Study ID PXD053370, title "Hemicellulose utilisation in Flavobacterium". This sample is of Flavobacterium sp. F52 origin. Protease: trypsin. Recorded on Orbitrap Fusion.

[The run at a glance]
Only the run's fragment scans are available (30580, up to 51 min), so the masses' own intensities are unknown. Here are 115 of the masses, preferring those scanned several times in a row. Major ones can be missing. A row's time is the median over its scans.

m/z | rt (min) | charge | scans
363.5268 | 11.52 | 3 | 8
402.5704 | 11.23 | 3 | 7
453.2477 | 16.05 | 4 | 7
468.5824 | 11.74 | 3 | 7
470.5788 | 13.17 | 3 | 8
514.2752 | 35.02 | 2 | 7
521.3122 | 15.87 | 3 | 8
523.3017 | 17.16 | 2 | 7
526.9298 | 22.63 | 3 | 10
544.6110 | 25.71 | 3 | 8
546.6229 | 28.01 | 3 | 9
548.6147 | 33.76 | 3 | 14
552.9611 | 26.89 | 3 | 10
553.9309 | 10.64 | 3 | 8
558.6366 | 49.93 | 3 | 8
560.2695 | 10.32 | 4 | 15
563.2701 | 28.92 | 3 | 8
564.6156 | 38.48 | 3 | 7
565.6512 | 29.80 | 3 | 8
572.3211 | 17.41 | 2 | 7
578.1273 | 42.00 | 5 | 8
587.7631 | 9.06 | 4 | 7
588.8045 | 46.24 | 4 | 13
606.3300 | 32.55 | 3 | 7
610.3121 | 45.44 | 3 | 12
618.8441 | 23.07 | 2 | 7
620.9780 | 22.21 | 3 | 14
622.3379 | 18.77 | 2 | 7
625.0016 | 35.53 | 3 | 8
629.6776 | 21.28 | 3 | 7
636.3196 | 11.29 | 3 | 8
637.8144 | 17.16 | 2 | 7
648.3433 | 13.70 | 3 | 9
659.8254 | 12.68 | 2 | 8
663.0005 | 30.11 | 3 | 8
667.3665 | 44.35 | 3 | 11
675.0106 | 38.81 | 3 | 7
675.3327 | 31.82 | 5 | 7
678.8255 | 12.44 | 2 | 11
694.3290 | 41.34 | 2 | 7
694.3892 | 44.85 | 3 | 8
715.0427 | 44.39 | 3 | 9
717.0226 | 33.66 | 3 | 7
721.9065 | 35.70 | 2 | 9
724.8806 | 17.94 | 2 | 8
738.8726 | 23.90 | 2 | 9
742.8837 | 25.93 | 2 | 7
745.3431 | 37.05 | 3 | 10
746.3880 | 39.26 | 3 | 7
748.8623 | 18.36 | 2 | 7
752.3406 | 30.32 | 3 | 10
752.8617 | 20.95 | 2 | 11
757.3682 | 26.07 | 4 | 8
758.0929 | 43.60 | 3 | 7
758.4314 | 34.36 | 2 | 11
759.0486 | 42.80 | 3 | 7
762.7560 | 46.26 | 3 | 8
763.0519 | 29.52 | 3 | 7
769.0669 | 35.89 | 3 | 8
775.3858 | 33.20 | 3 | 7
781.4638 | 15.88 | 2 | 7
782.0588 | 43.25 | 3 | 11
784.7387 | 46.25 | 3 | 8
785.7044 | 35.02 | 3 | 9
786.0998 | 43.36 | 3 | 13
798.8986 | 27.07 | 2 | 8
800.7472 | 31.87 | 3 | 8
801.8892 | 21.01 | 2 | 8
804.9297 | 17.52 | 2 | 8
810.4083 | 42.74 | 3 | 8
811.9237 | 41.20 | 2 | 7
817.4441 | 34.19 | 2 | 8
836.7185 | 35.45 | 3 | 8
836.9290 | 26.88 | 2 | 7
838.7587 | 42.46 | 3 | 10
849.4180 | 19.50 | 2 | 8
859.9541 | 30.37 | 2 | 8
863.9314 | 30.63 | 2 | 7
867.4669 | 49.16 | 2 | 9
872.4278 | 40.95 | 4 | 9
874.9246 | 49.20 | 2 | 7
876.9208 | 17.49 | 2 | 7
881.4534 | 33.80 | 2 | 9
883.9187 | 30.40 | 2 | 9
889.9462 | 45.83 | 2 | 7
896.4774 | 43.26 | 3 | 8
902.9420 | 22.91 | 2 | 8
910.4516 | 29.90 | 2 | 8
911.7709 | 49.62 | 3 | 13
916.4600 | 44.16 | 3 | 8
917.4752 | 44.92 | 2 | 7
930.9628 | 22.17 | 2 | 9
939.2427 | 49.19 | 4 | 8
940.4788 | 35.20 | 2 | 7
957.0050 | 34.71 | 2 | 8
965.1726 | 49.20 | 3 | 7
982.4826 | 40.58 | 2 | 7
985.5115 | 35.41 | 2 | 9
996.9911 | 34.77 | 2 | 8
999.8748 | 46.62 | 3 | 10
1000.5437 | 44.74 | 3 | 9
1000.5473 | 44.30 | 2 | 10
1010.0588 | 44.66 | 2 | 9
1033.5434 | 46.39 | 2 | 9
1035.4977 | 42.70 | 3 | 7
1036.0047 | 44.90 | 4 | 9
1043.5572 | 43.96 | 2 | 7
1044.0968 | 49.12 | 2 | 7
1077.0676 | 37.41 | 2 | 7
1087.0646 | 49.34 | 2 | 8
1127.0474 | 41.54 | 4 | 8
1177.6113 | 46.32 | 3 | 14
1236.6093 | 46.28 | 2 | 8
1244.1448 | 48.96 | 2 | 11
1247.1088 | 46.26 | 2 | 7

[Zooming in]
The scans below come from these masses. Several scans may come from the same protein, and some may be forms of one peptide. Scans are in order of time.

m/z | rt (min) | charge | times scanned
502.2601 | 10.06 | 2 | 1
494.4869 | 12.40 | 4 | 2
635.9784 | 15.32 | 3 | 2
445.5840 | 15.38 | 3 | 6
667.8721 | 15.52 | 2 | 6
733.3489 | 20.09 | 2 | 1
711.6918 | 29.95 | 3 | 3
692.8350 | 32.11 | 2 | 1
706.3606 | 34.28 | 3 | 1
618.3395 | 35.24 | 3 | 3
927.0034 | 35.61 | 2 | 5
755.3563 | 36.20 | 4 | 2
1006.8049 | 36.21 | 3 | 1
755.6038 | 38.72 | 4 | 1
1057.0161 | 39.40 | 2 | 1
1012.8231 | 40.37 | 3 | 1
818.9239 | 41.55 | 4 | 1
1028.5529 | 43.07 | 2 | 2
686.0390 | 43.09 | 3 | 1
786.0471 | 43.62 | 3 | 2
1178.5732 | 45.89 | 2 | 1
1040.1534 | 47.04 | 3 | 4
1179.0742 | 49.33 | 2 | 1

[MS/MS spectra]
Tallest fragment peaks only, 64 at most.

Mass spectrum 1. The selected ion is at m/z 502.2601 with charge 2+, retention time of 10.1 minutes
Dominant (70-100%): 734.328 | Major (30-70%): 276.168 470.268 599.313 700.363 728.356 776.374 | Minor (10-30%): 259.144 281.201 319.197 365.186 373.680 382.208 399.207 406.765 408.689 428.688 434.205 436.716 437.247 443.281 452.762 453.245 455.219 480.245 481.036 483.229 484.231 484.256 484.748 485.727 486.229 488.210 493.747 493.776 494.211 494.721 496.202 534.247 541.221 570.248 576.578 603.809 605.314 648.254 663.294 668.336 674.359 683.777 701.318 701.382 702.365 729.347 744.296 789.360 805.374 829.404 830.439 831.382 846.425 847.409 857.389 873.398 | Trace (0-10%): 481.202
Annotation: 734.328 = y6, 728.356 = b6, 700.363 = a6, 599.313 = b5, 276.168 = y2, 470.268 = b4, 663.294 = y5, 453.245 = b4-NH3, 873.398 = y7-NH3, 486.229 = internal RAEE, 829.404 = b7, 436.716 = y7-H2O++, 493.747 = parent-NH3++, 534.247 = y4, 259.144 = y2-NH3
First choice: LRAEEETR (confidence 0.99)

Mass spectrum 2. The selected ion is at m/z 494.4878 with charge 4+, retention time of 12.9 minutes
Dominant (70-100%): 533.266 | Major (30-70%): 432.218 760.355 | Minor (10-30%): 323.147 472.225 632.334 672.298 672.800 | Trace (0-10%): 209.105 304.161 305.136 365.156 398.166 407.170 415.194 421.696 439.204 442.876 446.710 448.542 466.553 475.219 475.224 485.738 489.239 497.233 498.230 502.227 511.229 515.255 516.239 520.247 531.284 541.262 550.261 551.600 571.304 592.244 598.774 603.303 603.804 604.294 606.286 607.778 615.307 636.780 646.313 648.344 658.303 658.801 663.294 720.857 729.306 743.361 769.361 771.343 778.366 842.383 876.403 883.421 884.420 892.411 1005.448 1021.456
Annotation: -
First choice: no peptide assigned

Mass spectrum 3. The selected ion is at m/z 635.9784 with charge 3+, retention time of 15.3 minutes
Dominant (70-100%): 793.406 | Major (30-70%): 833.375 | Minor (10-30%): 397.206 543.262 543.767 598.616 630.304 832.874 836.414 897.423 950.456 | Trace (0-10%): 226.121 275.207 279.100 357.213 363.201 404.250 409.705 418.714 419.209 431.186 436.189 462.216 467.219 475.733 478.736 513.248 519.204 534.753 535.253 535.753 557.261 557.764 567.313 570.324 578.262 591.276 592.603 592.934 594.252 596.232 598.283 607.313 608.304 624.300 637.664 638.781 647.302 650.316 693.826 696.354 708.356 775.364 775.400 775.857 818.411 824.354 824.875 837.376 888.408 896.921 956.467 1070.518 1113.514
Annotation: 793.406 = y6, 833.375 = y13++ isotope, 832.874 = y13++, 950.456 = b8, 897.423 = y14++ isotope, 630.304 = parent-NH3+++, 598.616 = y14+++ isotope, 397.206 = y6++, 836.414 = b7, 693.826 = y11++, 896.921 = y14++, 598.283 = y14+++, 475.733 = b8++, 708.356 = b6, 956.467 = y7, 478.736 = y7++, 647.302 = internal PEYEK, 567.313 = y4, 696.354 = y5, 1070.518 = y8, 775.364 = y12++, 275.207 = y2, 535.753 = y8++, 519.204 = internal PEYE, 824.354 = y13-NH3++, 418.714 = b7++, 775.400 = y6-H2O, 357.213 = b3, 557.261 = b9++, 467.219 = b8-NH3++, 431.186 = internal STQN, 1113.514 = b9, 591.276 = y9-NH3++, 650.316 = y10++, 404.250 = y3, 409.705 = b7-H2O++, 888.408 = y14-NH3++, 607.313 = b5, 818.411 = b7-H2O
First choice: IKDYSTQNYPEYEKK (confidence 0.99)

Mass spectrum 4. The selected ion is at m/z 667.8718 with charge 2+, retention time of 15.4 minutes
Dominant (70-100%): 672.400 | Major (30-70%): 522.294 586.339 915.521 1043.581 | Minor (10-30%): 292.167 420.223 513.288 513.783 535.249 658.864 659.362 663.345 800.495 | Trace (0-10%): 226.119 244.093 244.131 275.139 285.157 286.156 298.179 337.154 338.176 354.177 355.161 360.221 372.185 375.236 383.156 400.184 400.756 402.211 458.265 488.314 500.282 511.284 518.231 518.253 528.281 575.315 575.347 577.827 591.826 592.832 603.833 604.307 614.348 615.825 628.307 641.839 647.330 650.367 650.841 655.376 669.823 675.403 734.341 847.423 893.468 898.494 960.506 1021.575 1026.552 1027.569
Annotation: 672.400 = y6, 586.339 = y10++, 915.521 = y8, 1043.581 = y9, 522.294 = y9++, 800.495 = y7, 513.783 = y9-NH3++, 535.249 = b4, 663.345 = b5, 420.223 = b3, 659.362 = parent-NH3++, 292.167 = b2, 658.864 = parent-H2O++, 513.288 = y9-H2O++, 372.185 = b6-NH3++, 847.423 = b7, 402.211 = b3-H2O, 575.347 = y5, 500.282 = internal KQDK, 1026.552 = y9-NH3, 400.756 = y7++, 275.139 = b2-NH3, 375.236 = y3, 488.314 = y4, 244.093 = internal QD, 898.494 = y8-NH3, 458.265 = y8++, 577.827 = y10-NH3++, 655.376 = y6-NH3, 518.231 = b4-NH3, 960.506 = b8
First choice: YKQDKPSLSLR (confidence 0.99)

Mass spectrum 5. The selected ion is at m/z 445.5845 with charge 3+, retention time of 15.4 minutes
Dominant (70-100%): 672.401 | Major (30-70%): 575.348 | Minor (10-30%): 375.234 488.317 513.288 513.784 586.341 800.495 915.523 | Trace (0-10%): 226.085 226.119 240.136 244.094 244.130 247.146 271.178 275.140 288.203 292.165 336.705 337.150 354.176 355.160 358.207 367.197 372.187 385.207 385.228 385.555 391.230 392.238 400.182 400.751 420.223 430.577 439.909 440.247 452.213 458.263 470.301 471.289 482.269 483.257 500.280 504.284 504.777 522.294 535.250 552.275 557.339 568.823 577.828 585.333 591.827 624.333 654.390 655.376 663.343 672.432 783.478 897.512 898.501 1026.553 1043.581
Same neutral mass as scan 4, at another charge and at about the same time. Recurring here: that scan's y6, y7, y7++, y8, y8++, y9, y9++ and y10++.
Annotation: 672.401 = y6, 575.348 = y5, 513.784 = y9-NH3++, 513.288 = y9-H2O++, 488.317 = y4, 586.341 = y10++, 375.234 = y3, 915.523 = y8, 800.495 = y7, 522.294 = y9++, 336.705 = y6++, 500.280 = internal KQDK, 654.390 = y6-H2O, 372.187 = b6-NH3++, 655.376 = y6-NH3, 391.230 = y10+++, 420.223 = b3, 557.339 = y5-H2O, 577.828 = y10-NH3++, 1043.581 = y9, 400.751 = y7++, 292.165 = b2, 535.250 = b4, 663.343 = b5, 358.207 = y3-NH3, 458.263 = y8++, 288.203 = y2, 271.178 = y2-NH3, 275.140 = b2-NH3, 440.247 = parent-NH3+++ isotope, 385.207 = internal PSLS, 1026.553 = y9-NH3, 392.238 = y7-NH3++, 471.289 = y4-NH3, 244.130 = internal DK, 439.909 = parent-NH3+++, 898.501 = y8-NH3, 244.094 = internal QD, 897.512 = y8-H2O
First choice: YKQDKPSLSLR (confidence 0.99)

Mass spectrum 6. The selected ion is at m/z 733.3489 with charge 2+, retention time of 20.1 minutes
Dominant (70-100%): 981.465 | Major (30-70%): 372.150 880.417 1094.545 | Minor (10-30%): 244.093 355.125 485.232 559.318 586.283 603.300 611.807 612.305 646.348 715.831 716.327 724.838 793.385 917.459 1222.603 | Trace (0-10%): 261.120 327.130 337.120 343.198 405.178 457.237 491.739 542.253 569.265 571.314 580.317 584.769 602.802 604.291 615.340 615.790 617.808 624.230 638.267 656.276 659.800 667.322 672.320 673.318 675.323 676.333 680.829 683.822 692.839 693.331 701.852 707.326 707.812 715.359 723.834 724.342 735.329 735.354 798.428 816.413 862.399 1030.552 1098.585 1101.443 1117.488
Annotation: 981.465 = y9, 372.150 = b3, 880.417 = y8, 1094.545 = y10, 485.232 = b4, 244.093 = b2, 793.385 = y7, 646.348 = y6, 586.283 = b5, 724.838 = parent-NH3++, 355.125 = b3-NH3, 603.300 = y11-NH3++, 559.318 = y5, 1222.603 = y11, 611.807 = y11++, 724.342 = parent-H2O++, 602.802 = y11-H2O++, 1030.552 = y10-CH4SO, 816.413 = y8-CH4SO, 457.237 = a4, 667.322 = y12-NH3++, 673.318 = b6, 343.198 = internal QIT, 862.399 = y8-H2O
First choice: DQQITSM(+15.99)SDGVIR (confidence 0.99)

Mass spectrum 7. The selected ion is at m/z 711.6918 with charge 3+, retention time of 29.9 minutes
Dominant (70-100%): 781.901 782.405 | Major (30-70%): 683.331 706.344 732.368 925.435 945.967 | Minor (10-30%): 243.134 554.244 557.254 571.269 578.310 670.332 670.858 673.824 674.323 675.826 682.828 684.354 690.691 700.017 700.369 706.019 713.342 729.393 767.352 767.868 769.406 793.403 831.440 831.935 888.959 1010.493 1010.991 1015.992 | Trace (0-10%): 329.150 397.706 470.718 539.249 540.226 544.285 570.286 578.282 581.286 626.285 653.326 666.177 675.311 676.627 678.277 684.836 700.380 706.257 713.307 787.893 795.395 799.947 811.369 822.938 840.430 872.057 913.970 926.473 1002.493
Annotation: 782.405 = y13++ isotope, 781.901 = y13++, 945.967 = y16++, 732.368 = y12++, 683.331 = y11++ isotope, 706.019 = parent-NH3+++, 571.269 = b5, 674.323 = y11-NH3++, 682.828 = y11++, 673.824 = y11-H2O++, 1010.991 = y17++ isotope, 554.244 = b5-NH3, 700.369 = y12-CH4SO++, 1010.493 = y17++, 831.935 = y14++ isotope, 243.134 = b2, 831.440 = y14++, 793.403 = y6, 670.332 = b6, 769.406 = b7, 913.970 = y16-CH4SO++
First choice: LEDNVVVQEKGEPFNLM(+15.99)R (confidence 0.90)

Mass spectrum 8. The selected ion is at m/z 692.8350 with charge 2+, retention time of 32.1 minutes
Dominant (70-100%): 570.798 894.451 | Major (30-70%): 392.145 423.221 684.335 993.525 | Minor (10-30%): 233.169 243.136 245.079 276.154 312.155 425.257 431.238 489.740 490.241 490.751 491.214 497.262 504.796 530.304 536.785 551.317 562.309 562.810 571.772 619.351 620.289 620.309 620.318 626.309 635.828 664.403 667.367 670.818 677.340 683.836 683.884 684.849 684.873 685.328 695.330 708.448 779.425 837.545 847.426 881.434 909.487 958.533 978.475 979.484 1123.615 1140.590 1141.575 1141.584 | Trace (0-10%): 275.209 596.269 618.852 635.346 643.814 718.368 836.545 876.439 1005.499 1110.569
Annotation: 894.451 = y7, 570.798 = y9++, 993.525 = y8, 392.145 = b3, 423.221 = y3, 683.836 = parent-H2O++, 491.214 = b4, 779.425 = y6, 664.403 = y5, 497.262 = y8++, 551.317 = y4, 245.079 = b2, 626.309 = y10-H2O++, 276.154 = y2, 1140.590 = y9, 876.439 = y7-H2O
First choice: DEFVDDLKFEK (confidence 0.99)

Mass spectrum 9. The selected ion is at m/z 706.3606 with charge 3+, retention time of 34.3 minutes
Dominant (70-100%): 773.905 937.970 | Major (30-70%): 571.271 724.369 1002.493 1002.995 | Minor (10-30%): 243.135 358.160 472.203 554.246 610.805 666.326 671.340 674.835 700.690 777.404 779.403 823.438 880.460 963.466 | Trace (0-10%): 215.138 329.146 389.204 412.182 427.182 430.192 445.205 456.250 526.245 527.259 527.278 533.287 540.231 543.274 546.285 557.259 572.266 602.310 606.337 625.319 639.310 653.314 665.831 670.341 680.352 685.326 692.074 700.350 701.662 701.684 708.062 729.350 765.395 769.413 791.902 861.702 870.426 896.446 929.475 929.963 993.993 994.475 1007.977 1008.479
Compared with scan 7, this peptide measures about 15.99 Da lighter. Shared peaks include that scan's b2, b5, b6 and b7. Moved by the same mass, divided by the ion's charge: that scan's y6 to 777.404, y11++ to 674.835, y12++ to 724.369, y13++ to 773.905, y14++ to 823.438.
Annotation: 937.970 = y16++, 773.905 = y13++, 1002.995 = y17++ isotope, 724.369 = y12++, 1002.493 = y17++, 571.271 = b5, 674.835 = y11++, 777.404 = y6, 880.460 = y15++, 823.438 = y14++, 700.690 = parent-NH3+++, 610.805 = y10++, 963.466 = y8, 358.160 = b3, 243.135 = b2, 666.326 = y11-NH3++, 472.203 = b4, 554.246 = b5-NH3, 533.287 = y4, 329.146 = internal DNV, 389.204 = y6++, 543.274 = a5, 700.350 = parent-H2O+++, 665.831 = y11-H2O++, 215.138 = a2, 670.341 = b6, 546.285 = y9++, 765.395 = y13-NH3++, 769.413 = b7, 653.314 = b6-NH3, 680.352 = y5
First choice: LEDNVVVQEKGEPFNLMR (confidence 0.99)

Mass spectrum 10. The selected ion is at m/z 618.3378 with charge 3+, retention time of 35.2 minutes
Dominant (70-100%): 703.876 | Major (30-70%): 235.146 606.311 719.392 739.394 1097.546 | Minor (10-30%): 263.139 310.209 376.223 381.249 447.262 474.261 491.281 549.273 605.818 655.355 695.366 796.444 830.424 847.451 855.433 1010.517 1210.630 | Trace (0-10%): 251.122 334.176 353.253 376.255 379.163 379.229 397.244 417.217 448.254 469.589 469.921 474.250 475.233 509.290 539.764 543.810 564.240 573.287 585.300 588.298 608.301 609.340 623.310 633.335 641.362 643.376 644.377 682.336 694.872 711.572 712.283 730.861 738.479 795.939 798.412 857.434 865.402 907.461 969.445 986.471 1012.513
Annotation: 703.876 = y12++, 719.392 = y6, 235.146 = a2, 739.394 = y13++, 1097.546 = y9, 606.311 = y5, 1210.630 = y10, 491.281 = y4, 847.451 = y7, 263.139 = b2, 1010.517 = y8, 376.223 = b3, 695.366 = y12-NH3++, 381.249 = internal VIAP, 605.818 = y10++, 655.355 = y11++, 310.209 = internal PVI, 830.424 = y7-NH3, 474.261 = y4-NH3, 447.262 = b4, 796.444 = y14++ isotope, 549.273 = y9++, 376.255 = y3, 588.298 = y5-H2O, 379.163 = internal SYQ, 795.939 = y14++, 643.376 = b6, 397.244 = internal PVIS, 694.872 = y12-H2O++
First choice: YVIAPVISYQIDDKTK (confidence 0.99)

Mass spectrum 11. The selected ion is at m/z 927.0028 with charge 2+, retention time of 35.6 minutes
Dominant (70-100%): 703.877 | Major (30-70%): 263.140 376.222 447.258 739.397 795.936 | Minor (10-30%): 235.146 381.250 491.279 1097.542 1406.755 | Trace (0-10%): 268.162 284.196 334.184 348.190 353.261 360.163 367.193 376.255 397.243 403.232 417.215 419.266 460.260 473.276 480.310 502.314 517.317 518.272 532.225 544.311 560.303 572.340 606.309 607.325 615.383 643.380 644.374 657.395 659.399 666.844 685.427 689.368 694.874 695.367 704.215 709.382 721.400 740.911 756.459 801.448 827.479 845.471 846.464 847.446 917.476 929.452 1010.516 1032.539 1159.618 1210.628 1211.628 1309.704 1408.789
Same neutral mass as scan 10, in a different charge state and at about the same time. Shared peaks include scan 10's y5, y7, y8, y9, y10, y12++, y13++ and y14++.
Annotation: 703.877 = y12++, 376.222 = b3, 739.397 = y13++, 447.258 = b4, 263.140 = b2, 795.936 = y14++, 1097.542 = y9, 1406.755 = y12, 235.146 = a2, 381.250 = internal VIAP, 491.279 = y4, 606.309 = y5, 845.471 = y15++, 1309.704 = y11, 544.311 = b5, 1210.628 = y10, 694.874 = y12-H2O++, 847.446 = y7, 268.162 = internal APV, 419.266 = a4, 1010.516 = y8, 695.367 = y12-NH3++, 376.255 = y3, 643.380 = b6, 284.196 = internal VIA, 473.276 = y4-H2O, 615.383 = a6, 756.459 = b7, 560.303 = internal PVISY, 397.243 = internal PVIS
First choice: YVIAPVISYQIDDKTK (confidence 0.99)

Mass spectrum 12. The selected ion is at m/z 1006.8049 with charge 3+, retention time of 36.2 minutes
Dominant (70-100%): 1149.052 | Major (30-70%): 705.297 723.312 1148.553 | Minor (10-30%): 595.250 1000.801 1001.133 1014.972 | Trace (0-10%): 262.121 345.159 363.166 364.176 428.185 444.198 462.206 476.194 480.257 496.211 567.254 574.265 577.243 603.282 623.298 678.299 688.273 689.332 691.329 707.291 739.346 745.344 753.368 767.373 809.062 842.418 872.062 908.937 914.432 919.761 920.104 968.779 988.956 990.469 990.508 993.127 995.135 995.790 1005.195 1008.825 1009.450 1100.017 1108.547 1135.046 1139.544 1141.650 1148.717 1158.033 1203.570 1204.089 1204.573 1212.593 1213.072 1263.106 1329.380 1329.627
Annotation: 1149.052 = y20++ isotope, 1148.553 = y20++, 723.312 = b6, 705.297 = b6-H2O, 1014.972 = y17++, 1001.133 = parent-NH3+++, 595.250 = b5, 1000.801 = parent-H2O+++, 476.194 = b4-H2O, 577.243 = b5-H2O, 1263.106 = y22++, 345.159 = b3-H2O, 1212.593 = y21++, 623.298 = y10++, 1100.017 = y19++, 262.121 = b2, 363.166 = b3, 908.937 = y15++, 990.469 = b9, 1203.570 = y21-H2O++, 1204.089 = y21-NH3++, 1108.547 = y9, 1139.544 = y20-H2O++
First choice: NFTMTQPGLPDTNIQDHSGYLQFEHK (confidence 0.90)

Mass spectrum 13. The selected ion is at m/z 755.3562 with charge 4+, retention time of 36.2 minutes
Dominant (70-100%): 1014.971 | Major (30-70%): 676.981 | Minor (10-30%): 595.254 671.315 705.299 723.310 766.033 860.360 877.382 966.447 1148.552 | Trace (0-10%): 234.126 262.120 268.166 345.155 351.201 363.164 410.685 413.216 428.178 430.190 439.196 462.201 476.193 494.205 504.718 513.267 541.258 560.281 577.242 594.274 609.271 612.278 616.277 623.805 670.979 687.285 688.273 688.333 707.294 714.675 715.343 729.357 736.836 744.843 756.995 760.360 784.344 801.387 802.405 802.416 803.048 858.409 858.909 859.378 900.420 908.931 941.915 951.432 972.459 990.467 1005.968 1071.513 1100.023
The same neutral mass as scan 12, at another charge and at about the same time. The peaks in common include scan 12's b3, b5, b6, b9, y15++, y17++, y19++ and y20++.
Annotation: 1014.971 = y17++, 676.981 = y17+++, 723.310 = b6, 766.033 = y20+++, 877.382 = b8, 1148.552 = y20++, 705.299 = b6-H2O, 671.315 = y5-NH3, 595.254 = b5, 860.360 = b8-NH3, 966.447 = y16++, 859.378 = b8-H2O, 908.931 = y15++, 577.242 = b5-H2O, 1005.968 = y17-H2O++, 990.467 = b9, 363.164 = b3, 345.155 = b3-H2O, 262.120 = b2, 1100.023 = y19++, 476.193 = b4-H2O, 234.126 = a2, 972.459 = b9-H2O, 858.909 = y14++ isotope, 801.387 = y13++, 494.205 = b4, 428.178 = internal PDTN, 462.201 = internal TMTQ, 1071.513 = y18++, 900.420 = y15-NH3++, 560.281 = y4, 744.843 = y12++, 541.258 = internal PDTNI, 858.409 = y14++, 714.675 = y18+++, 688.333 = y5, 268.166 = internal PGL, 413.216 = y3
First choice: NFTMTQPGLPDTNIQDHSGYLQFEHK (confidence 0.99)

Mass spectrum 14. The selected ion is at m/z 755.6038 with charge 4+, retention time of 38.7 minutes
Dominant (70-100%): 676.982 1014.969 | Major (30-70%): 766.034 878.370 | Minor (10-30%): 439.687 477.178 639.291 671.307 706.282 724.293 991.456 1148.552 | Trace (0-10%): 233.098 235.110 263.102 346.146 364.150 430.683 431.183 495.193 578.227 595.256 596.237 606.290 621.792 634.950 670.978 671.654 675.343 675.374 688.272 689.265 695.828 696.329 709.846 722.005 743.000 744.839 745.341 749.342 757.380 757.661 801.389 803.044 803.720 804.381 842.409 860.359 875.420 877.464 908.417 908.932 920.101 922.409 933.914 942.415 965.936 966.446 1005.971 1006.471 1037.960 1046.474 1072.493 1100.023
Relative to scan 13, the neutral mass is about 0.99 Da heavier. Shared peaks include that scan's y13++, y15++, y16++, y17++, y17+++, y19++, y20++ and y20+++. Shifted by that mass: scan 13's b2 to 263.102, b3 to 364.150, b4 to 495.193, b5 to 596.237, b6 to 724.293.
Annotation: 1014.969 = y17++, 676.982 = y17+++, 766.034 = y20+++, 878.370 = b8, 724.293 = b6, 1148.552 = y20++, 706.282 = b6-H2O, 991.456 = b9, 671.307 = y5-NH3, 477.178 = b4-H2O, 908.932 = y15++, 578.227 = b5-H2O, 364.150 = b3, 1006.471 = y17-NH3++, 966.446 = y16++, 235.110 = a2, 596.237 = b5, 801.389 = y13++, 495.193 = b4, 860.359 = b8-H2O, 745.341 = y12++ isotope, 1005.971 = y17-H2O++, 842.409 = y22+++, 606.290 = y15+++, 744.839 = y12++, 1100.023 = y19++, 263.102 = b2
First choice: N(+0.98)FTMTQPGLPDTNIQDHSGYLQFEHK (confidence 0.90)

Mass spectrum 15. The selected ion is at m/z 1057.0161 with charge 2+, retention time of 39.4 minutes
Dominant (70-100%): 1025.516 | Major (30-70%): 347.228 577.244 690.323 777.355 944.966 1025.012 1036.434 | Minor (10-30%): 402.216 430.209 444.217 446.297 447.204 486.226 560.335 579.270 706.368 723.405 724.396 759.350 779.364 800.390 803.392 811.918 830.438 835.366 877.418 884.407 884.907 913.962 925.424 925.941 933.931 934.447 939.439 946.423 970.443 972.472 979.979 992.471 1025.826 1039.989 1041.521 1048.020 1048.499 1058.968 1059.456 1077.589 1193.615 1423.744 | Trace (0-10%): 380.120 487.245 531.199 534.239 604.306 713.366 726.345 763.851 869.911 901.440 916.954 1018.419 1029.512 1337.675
Annotation: 1025.516 = parent-CH4SO++ isotope, 1036.434 = b11, 777.355 = b8, 690.323 = b7, 1025.012 = parent-CH4SO++, 577.244 = b6, 347.228 = y3, 430.209 = b5, 560.335 = y5, 1048.499 = parent-NH3++, 723.405 = y6, 1077.589 = y10, 1048.020 = parent-H2O++, 446.297 = y4, 759.350 = b8-H2O, 979.979 = y19++, 706.368 = y6-NH3, 800.390 = b9-CH4SO, 1018.419 = b11-H2O
First choice: GPAGFM(+15.99)LSSGDPSGLYNVVTK (confidence 0.99)

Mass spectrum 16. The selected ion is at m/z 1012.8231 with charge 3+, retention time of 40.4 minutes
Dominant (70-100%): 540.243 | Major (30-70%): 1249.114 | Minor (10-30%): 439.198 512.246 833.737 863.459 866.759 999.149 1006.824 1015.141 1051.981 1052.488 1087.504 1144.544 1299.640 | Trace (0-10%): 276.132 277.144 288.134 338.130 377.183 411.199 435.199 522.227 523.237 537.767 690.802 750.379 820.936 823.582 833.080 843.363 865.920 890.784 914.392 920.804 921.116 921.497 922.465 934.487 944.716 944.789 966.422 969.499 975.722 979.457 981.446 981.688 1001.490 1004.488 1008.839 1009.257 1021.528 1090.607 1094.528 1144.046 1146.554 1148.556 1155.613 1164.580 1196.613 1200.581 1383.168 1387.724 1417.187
Annotation: 540.243 = b5, 1249.114 = y22++, 1052.488 = y18++ isotope, 439.198 = b4, 1087.504 = y19++, 863.459 = b8, 1144.544 = y20++ isotope, 512.246 = a5, 1299.640 = y23++, 1006.824 = parent-H2O+++, 1051.981 = y18++, 921.116 = y24+++, 1144.046 = y20++, 411.199 = a4, 522.227 = b5-H2O, 944.789 = y25+++, 1021.528 = b10, 1200.581 = y21++, 276.132 = b3, 435.199 = y3, 865.920 = y14++, 750.379 = b7, 934.487 = b9
First choice: GFAYTPIIASGNNANVLHYIENNQQC(+57.02)K (confidence 0.90)

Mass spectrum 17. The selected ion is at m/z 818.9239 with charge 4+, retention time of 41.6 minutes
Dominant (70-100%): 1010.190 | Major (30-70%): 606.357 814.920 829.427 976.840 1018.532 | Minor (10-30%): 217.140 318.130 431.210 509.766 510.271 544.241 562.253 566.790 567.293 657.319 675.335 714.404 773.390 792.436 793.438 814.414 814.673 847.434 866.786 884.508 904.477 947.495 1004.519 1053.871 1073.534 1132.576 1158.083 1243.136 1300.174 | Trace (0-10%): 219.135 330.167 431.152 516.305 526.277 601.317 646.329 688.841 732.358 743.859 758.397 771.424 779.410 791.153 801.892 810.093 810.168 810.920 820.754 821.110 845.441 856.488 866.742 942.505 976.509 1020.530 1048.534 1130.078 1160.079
Annotation: 1010.190 = y27+++, 606.357 = y5, 1018.532 = y8, 814.920 = parent-NH3++++ isotope, 814.673 = parent-NH3++++, 1053.871 = y28+++, 866.786 = y23+++, 1158.083 = y20++, 947.495 = y25+++, 1243.136 = y22++, 431.210 = internal TSEL, 814.414 = parent-H2O++++, 904.477 = y24+++, 509.766 = y8++, 675.335 = b6, 318.130 = internal TSE, 562.253 = b5, 544.241 = b5-H2O, 657.319 = b6-H2O, 1132.576 = y9, 566.790 = y9++, 792.436 = y6, 330.167 = internal SEL, 976.509 = y26+++, 801.892 = y13++, 810.093 = y21+++, 845.441 = b8
First choice: IMTSELLGLGLIDKADVQNENPEWPAYKK (confidence 0.50); else IMTSELLGLGLLDKADVQNENPEWPAYKK (confidence 0.50)
The sequence fits with Ile and with Leu.

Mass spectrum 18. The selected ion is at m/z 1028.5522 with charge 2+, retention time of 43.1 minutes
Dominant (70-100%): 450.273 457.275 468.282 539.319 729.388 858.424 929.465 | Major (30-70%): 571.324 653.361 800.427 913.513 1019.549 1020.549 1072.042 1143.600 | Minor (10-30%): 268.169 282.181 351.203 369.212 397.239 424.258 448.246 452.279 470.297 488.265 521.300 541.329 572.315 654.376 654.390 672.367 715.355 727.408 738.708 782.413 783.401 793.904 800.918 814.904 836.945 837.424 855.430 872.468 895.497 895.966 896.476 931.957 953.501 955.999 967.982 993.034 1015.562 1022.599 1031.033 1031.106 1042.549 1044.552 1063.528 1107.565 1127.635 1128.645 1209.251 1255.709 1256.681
Annotation: 450.273 = b5-H2O, 468.282 = b5, 457.275 = y4, 729.388 = y7, 858.424 = y8, 539.319 = b6, 929.465 = y9, 800.427 = b8, 653.361 = b7, 913.513 = b9, 571.324 = y5, 1143.600 = y11, 1019.549 = parent-H2O++, 895.497 = b9-H2O, 1256.681 = y12, 783.401 = b8-NH3, 351.203 = b4-H2O, 369.212 = b4, 1042.549 = y10, 896.476 = b9-NH3, 672.367 = y6, 1128.645 = b11 isotope, 782.413 = b8-H2O, 268.169 = b3, 993.034 = y19++, 1127.635 = b11, 521.300 = b6-H2O
First choice: APVTVANFITLAEGTNPNVK (confidence 0.99)

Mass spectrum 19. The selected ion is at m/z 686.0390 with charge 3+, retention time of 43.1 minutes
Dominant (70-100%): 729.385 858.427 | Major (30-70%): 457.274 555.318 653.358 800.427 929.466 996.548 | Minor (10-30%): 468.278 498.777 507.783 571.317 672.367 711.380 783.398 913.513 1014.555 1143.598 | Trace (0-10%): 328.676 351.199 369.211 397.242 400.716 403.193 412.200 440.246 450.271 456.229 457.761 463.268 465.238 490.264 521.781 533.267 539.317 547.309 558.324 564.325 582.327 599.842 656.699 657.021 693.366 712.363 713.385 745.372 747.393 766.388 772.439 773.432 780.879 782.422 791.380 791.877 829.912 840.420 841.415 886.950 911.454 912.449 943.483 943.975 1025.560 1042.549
The same neutral mass as scan 18, in a different charge state and at about the same time. Shared peaks include that scan's y4, y5, y6, y7, y8, y9, y10 and y11.
Annotation: 729.385 = y7, 858.427 = y8, 929.466 = y9, 800.427 = b8, 457.274 = y4, 996.548 = b10-H2O, 653.358 = b7, 672.367 = y6, 1014.555 = b10, 571.317 = y5, 913.513 = b9, 1143.598 = y11, 711.380 = y7-H2O, 468.278 = b5, 783.398 = b8-NH3, 1042.549 = y10, 912.449 = y9-NH3, 712.363 = y7-NH3, 369.211 = b4, 840.420 = y8-H2O, 911.454 = y9-H2O, 465.238 = y9++, 782.422 = b8-H2O, 456.229 = y9-H2O++, 440.246 = y4-NH3, 397.242 = internal PVTV, 521.781 = y10++, 539.317 = b6, 693.366 = y13-H2O++, 450.271 = b5-H2O, 351.199 = b4-H2O, 582.327 = internal PVTVAN
First choice: APVTVANFITLAEGTNPNVK (confidence 0.99)

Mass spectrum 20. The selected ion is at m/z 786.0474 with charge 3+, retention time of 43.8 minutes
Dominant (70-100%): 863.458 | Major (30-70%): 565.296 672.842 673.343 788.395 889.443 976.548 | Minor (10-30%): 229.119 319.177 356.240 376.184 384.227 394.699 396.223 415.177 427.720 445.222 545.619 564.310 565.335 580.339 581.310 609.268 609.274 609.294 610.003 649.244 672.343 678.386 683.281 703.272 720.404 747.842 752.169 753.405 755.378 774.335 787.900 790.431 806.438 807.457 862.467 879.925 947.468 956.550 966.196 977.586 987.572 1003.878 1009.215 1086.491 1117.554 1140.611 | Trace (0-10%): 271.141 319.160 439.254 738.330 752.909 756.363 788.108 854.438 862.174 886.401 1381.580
Annotation: 863.458 = y8, 976.548 = y9, 565.296 = y5, 678.386 = y6, 806.438 = y7, 384.227 = b4, 1086.491 = b10, 319.160 = y3, 271.141 = b3, 756.363 = b7
First choice: NVGIWDAESNMYLGQIFVN(+0.98)GK (confidence 0.90)

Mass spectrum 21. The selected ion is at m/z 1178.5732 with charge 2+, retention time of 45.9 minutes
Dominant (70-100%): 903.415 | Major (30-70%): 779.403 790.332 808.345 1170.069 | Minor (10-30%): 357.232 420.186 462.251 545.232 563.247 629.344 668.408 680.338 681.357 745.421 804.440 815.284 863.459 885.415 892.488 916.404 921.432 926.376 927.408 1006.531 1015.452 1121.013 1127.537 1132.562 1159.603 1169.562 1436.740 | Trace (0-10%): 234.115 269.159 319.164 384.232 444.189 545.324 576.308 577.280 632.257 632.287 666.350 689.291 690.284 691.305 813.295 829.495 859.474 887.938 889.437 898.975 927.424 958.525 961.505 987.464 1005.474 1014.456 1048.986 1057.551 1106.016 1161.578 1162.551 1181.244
Annotation: -
First choice: unidentified

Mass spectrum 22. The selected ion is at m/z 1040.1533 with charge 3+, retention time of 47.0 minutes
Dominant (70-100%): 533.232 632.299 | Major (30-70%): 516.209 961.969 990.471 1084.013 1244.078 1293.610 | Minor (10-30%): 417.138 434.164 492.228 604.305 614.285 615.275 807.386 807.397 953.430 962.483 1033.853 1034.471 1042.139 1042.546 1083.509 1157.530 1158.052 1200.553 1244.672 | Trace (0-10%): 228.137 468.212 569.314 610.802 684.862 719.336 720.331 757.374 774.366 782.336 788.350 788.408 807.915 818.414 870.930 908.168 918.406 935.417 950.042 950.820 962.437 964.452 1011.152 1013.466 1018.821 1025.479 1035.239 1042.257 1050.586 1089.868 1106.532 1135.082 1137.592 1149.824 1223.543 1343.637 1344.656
Annotation: 632.299 = b6, 533.232 = b5, 990.471 = y17++, 1084.013 = y18++ isotope, 1244.078 = y21++, 516.209 = b5-NH3, 961.969 = y16++, 1293.610 = y22++, 615.275 = b6-NH3, 1083.509 = y18++, 953.430 = b9, 1034.471 = parent-NH3+++, 417.138 = b4-NH3, 1200.553 = y20++, 604.305 = a6, 434.164 = b4, 614.285 = b6-H2O, 935.417 = b9-H2O, 719.336 = b7, 788.350 = b8-H2O, 1018.821 = parent-CH4SO+++
First choice: N(+0.98)GFNVVSSFWGPLTEDM(+15.99)SFVDHIEFVK (confidence 0.75); else NGFN(+0.98)VVSSFWGPLTEDM(+15.99)SFVDHIEFVK (confidence 0.15)
Same sequence; the site is what is uncertain.

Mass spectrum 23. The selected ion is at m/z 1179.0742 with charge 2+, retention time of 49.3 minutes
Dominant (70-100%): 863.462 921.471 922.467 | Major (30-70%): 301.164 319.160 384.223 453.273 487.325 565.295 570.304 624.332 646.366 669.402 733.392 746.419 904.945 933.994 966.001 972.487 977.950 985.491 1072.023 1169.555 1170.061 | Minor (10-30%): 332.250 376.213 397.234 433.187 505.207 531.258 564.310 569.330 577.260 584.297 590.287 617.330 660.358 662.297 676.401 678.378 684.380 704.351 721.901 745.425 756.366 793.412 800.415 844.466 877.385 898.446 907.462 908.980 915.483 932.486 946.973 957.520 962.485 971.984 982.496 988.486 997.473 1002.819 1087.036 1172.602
Annotation: 1170.061 = parent-H2O++, 570.304 = b5, 384.223 = b4, 756.366 = b7, 564.310 = y5
First choice: NVGIWDADSNM(+15.99)YLGQIFVNGK (confidence 0.60)

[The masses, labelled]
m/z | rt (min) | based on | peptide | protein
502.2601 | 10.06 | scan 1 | LRAEEETR | -
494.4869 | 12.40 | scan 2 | unassigned | -
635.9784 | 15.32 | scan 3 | IKDYSTQNYPEYEKK | -
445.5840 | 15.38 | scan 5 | YKQDKPSLSLR | Iron complex outermembrane recepter protein (A0ABY0LU57)
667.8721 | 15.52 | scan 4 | YKQDKPSLSLR | Iron complex outermembrane recepter protein (A0ABY0LU57)
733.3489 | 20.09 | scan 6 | DQQITSM(+15.99)SDGVIR | Iron complex outermembrane recepter protein (A0ABY0LU57)
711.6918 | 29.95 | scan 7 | LEDNVVVQEKGEPFNLM(+15.99)R | Xaa-Pro aminopeptidase (A0ABY0LG73)
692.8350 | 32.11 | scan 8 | DEFVDDLKFEK | peptidylprolyl isomerase (A0A444VUJ9)
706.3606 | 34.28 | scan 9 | LEDNVVVQEKGEPFNLMR | Xaa-Pro aminopeptidase (A0ABY0LG73)
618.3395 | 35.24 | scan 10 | YVIAPVISYQIDDKTK | Iron complex outermembrane recepter protein (A0ABY0LU57)
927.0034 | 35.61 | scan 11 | YVIAPVISYQIDDKTK | Iron complex outermembrane recepter protein (A0ABY0LU57)
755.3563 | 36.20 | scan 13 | NFTMTQPGLPDTNIQDHSGYLQFEHK | Iron complex outermembrane recepter protein (A0ABY0LU57)
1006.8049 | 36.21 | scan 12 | NFTMTQPGLPDTNIQDHSGYLQFEHK | Iron complex outermembrane recepter protein (A0ABY0LU57)
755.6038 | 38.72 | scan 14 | N(+0.98)FTMTQPGLPDTNIQDHSGYLQFEHK | Iron complex outermembrane recepter protein (A0ABY0LU57)
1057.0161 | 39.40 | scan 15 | GPAGFM(+15.99)LSSGDPSGLYNVVTK | Iron complex outermembrane recepter protein (A0ABY0LU57)
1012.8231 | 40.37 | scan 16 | GFAYTPIIASGNNANVLHYIENNQQC(+57.02)K | Xaa-Pro aminopeptidase (A0ABY0LG73)
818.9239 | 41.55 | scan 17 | IMTSELLGLGLIDKADVQNENPEWPAYKK (I or L uncertain) | Xaa-Pro aminopeptidase (A0ABY0LG73)
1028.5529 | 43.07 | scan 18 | APVTVANFITLAEGTNPNVK | peptidylprolyl isomerase (A0A444VUJ9)
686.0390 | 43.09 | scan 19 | APVTVANFITLAEGTNPNVK | peptidylprolyl isomerase (A0A444VUJ9)
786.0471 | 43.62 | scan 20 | NVGIWDAESNMYLGQIFVN(+0.98)GK | Iron complex outermembrane recepter protein (A0ABY0LU57)
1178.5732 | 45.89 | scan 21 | unassigned | -
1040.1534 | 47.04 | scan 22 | N(+0.98)GFNVVSSFWGPLTEDM(+15.99)SFVDHIEFVK (site uncertain) | Iron complex outermembrane recepter protein (A0ABY0LU57)
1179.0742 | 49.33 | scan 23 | NVGIWDADSNM(+15.99)YLGQIFVNGK (uncertain) | a variant or close relative of Iron complex outermembrane recepter protein (A0ABY0LU57), if the peptide is right

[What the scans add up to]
- Scans 4, 5, 6, 10, 11, 12, 13, 14, 15, 20 and 22: 7 peptides of Iron complex outermembrane recepter protein (SAMN02927916_2387, A0ABY0LU57, Flavobacterium anhuiense). These scans cover residues 120-130, 152-164, 194-241, 300-315, 349-374 and 427-447 of its 812 residues. Scan 23 may belong here too.
- Scans 7, 9, 16 and 17: 3 peptides of Xaa-Pro aminopeptidase (SAMN02927916_1183, A0ABY0LG73, Flavobacterium anhuiense). These scans cover residues 229-255, 323-351 and 398-415 of its 430 residues.
- Scans 8, 18 and 19: 2 peptides of peptidylprolyl isomerase (NU08_3701, A0A444VUJ9, Flavobacterium anhuiense). These scans cover residues 66-85 and 127-137 of its 375 residues.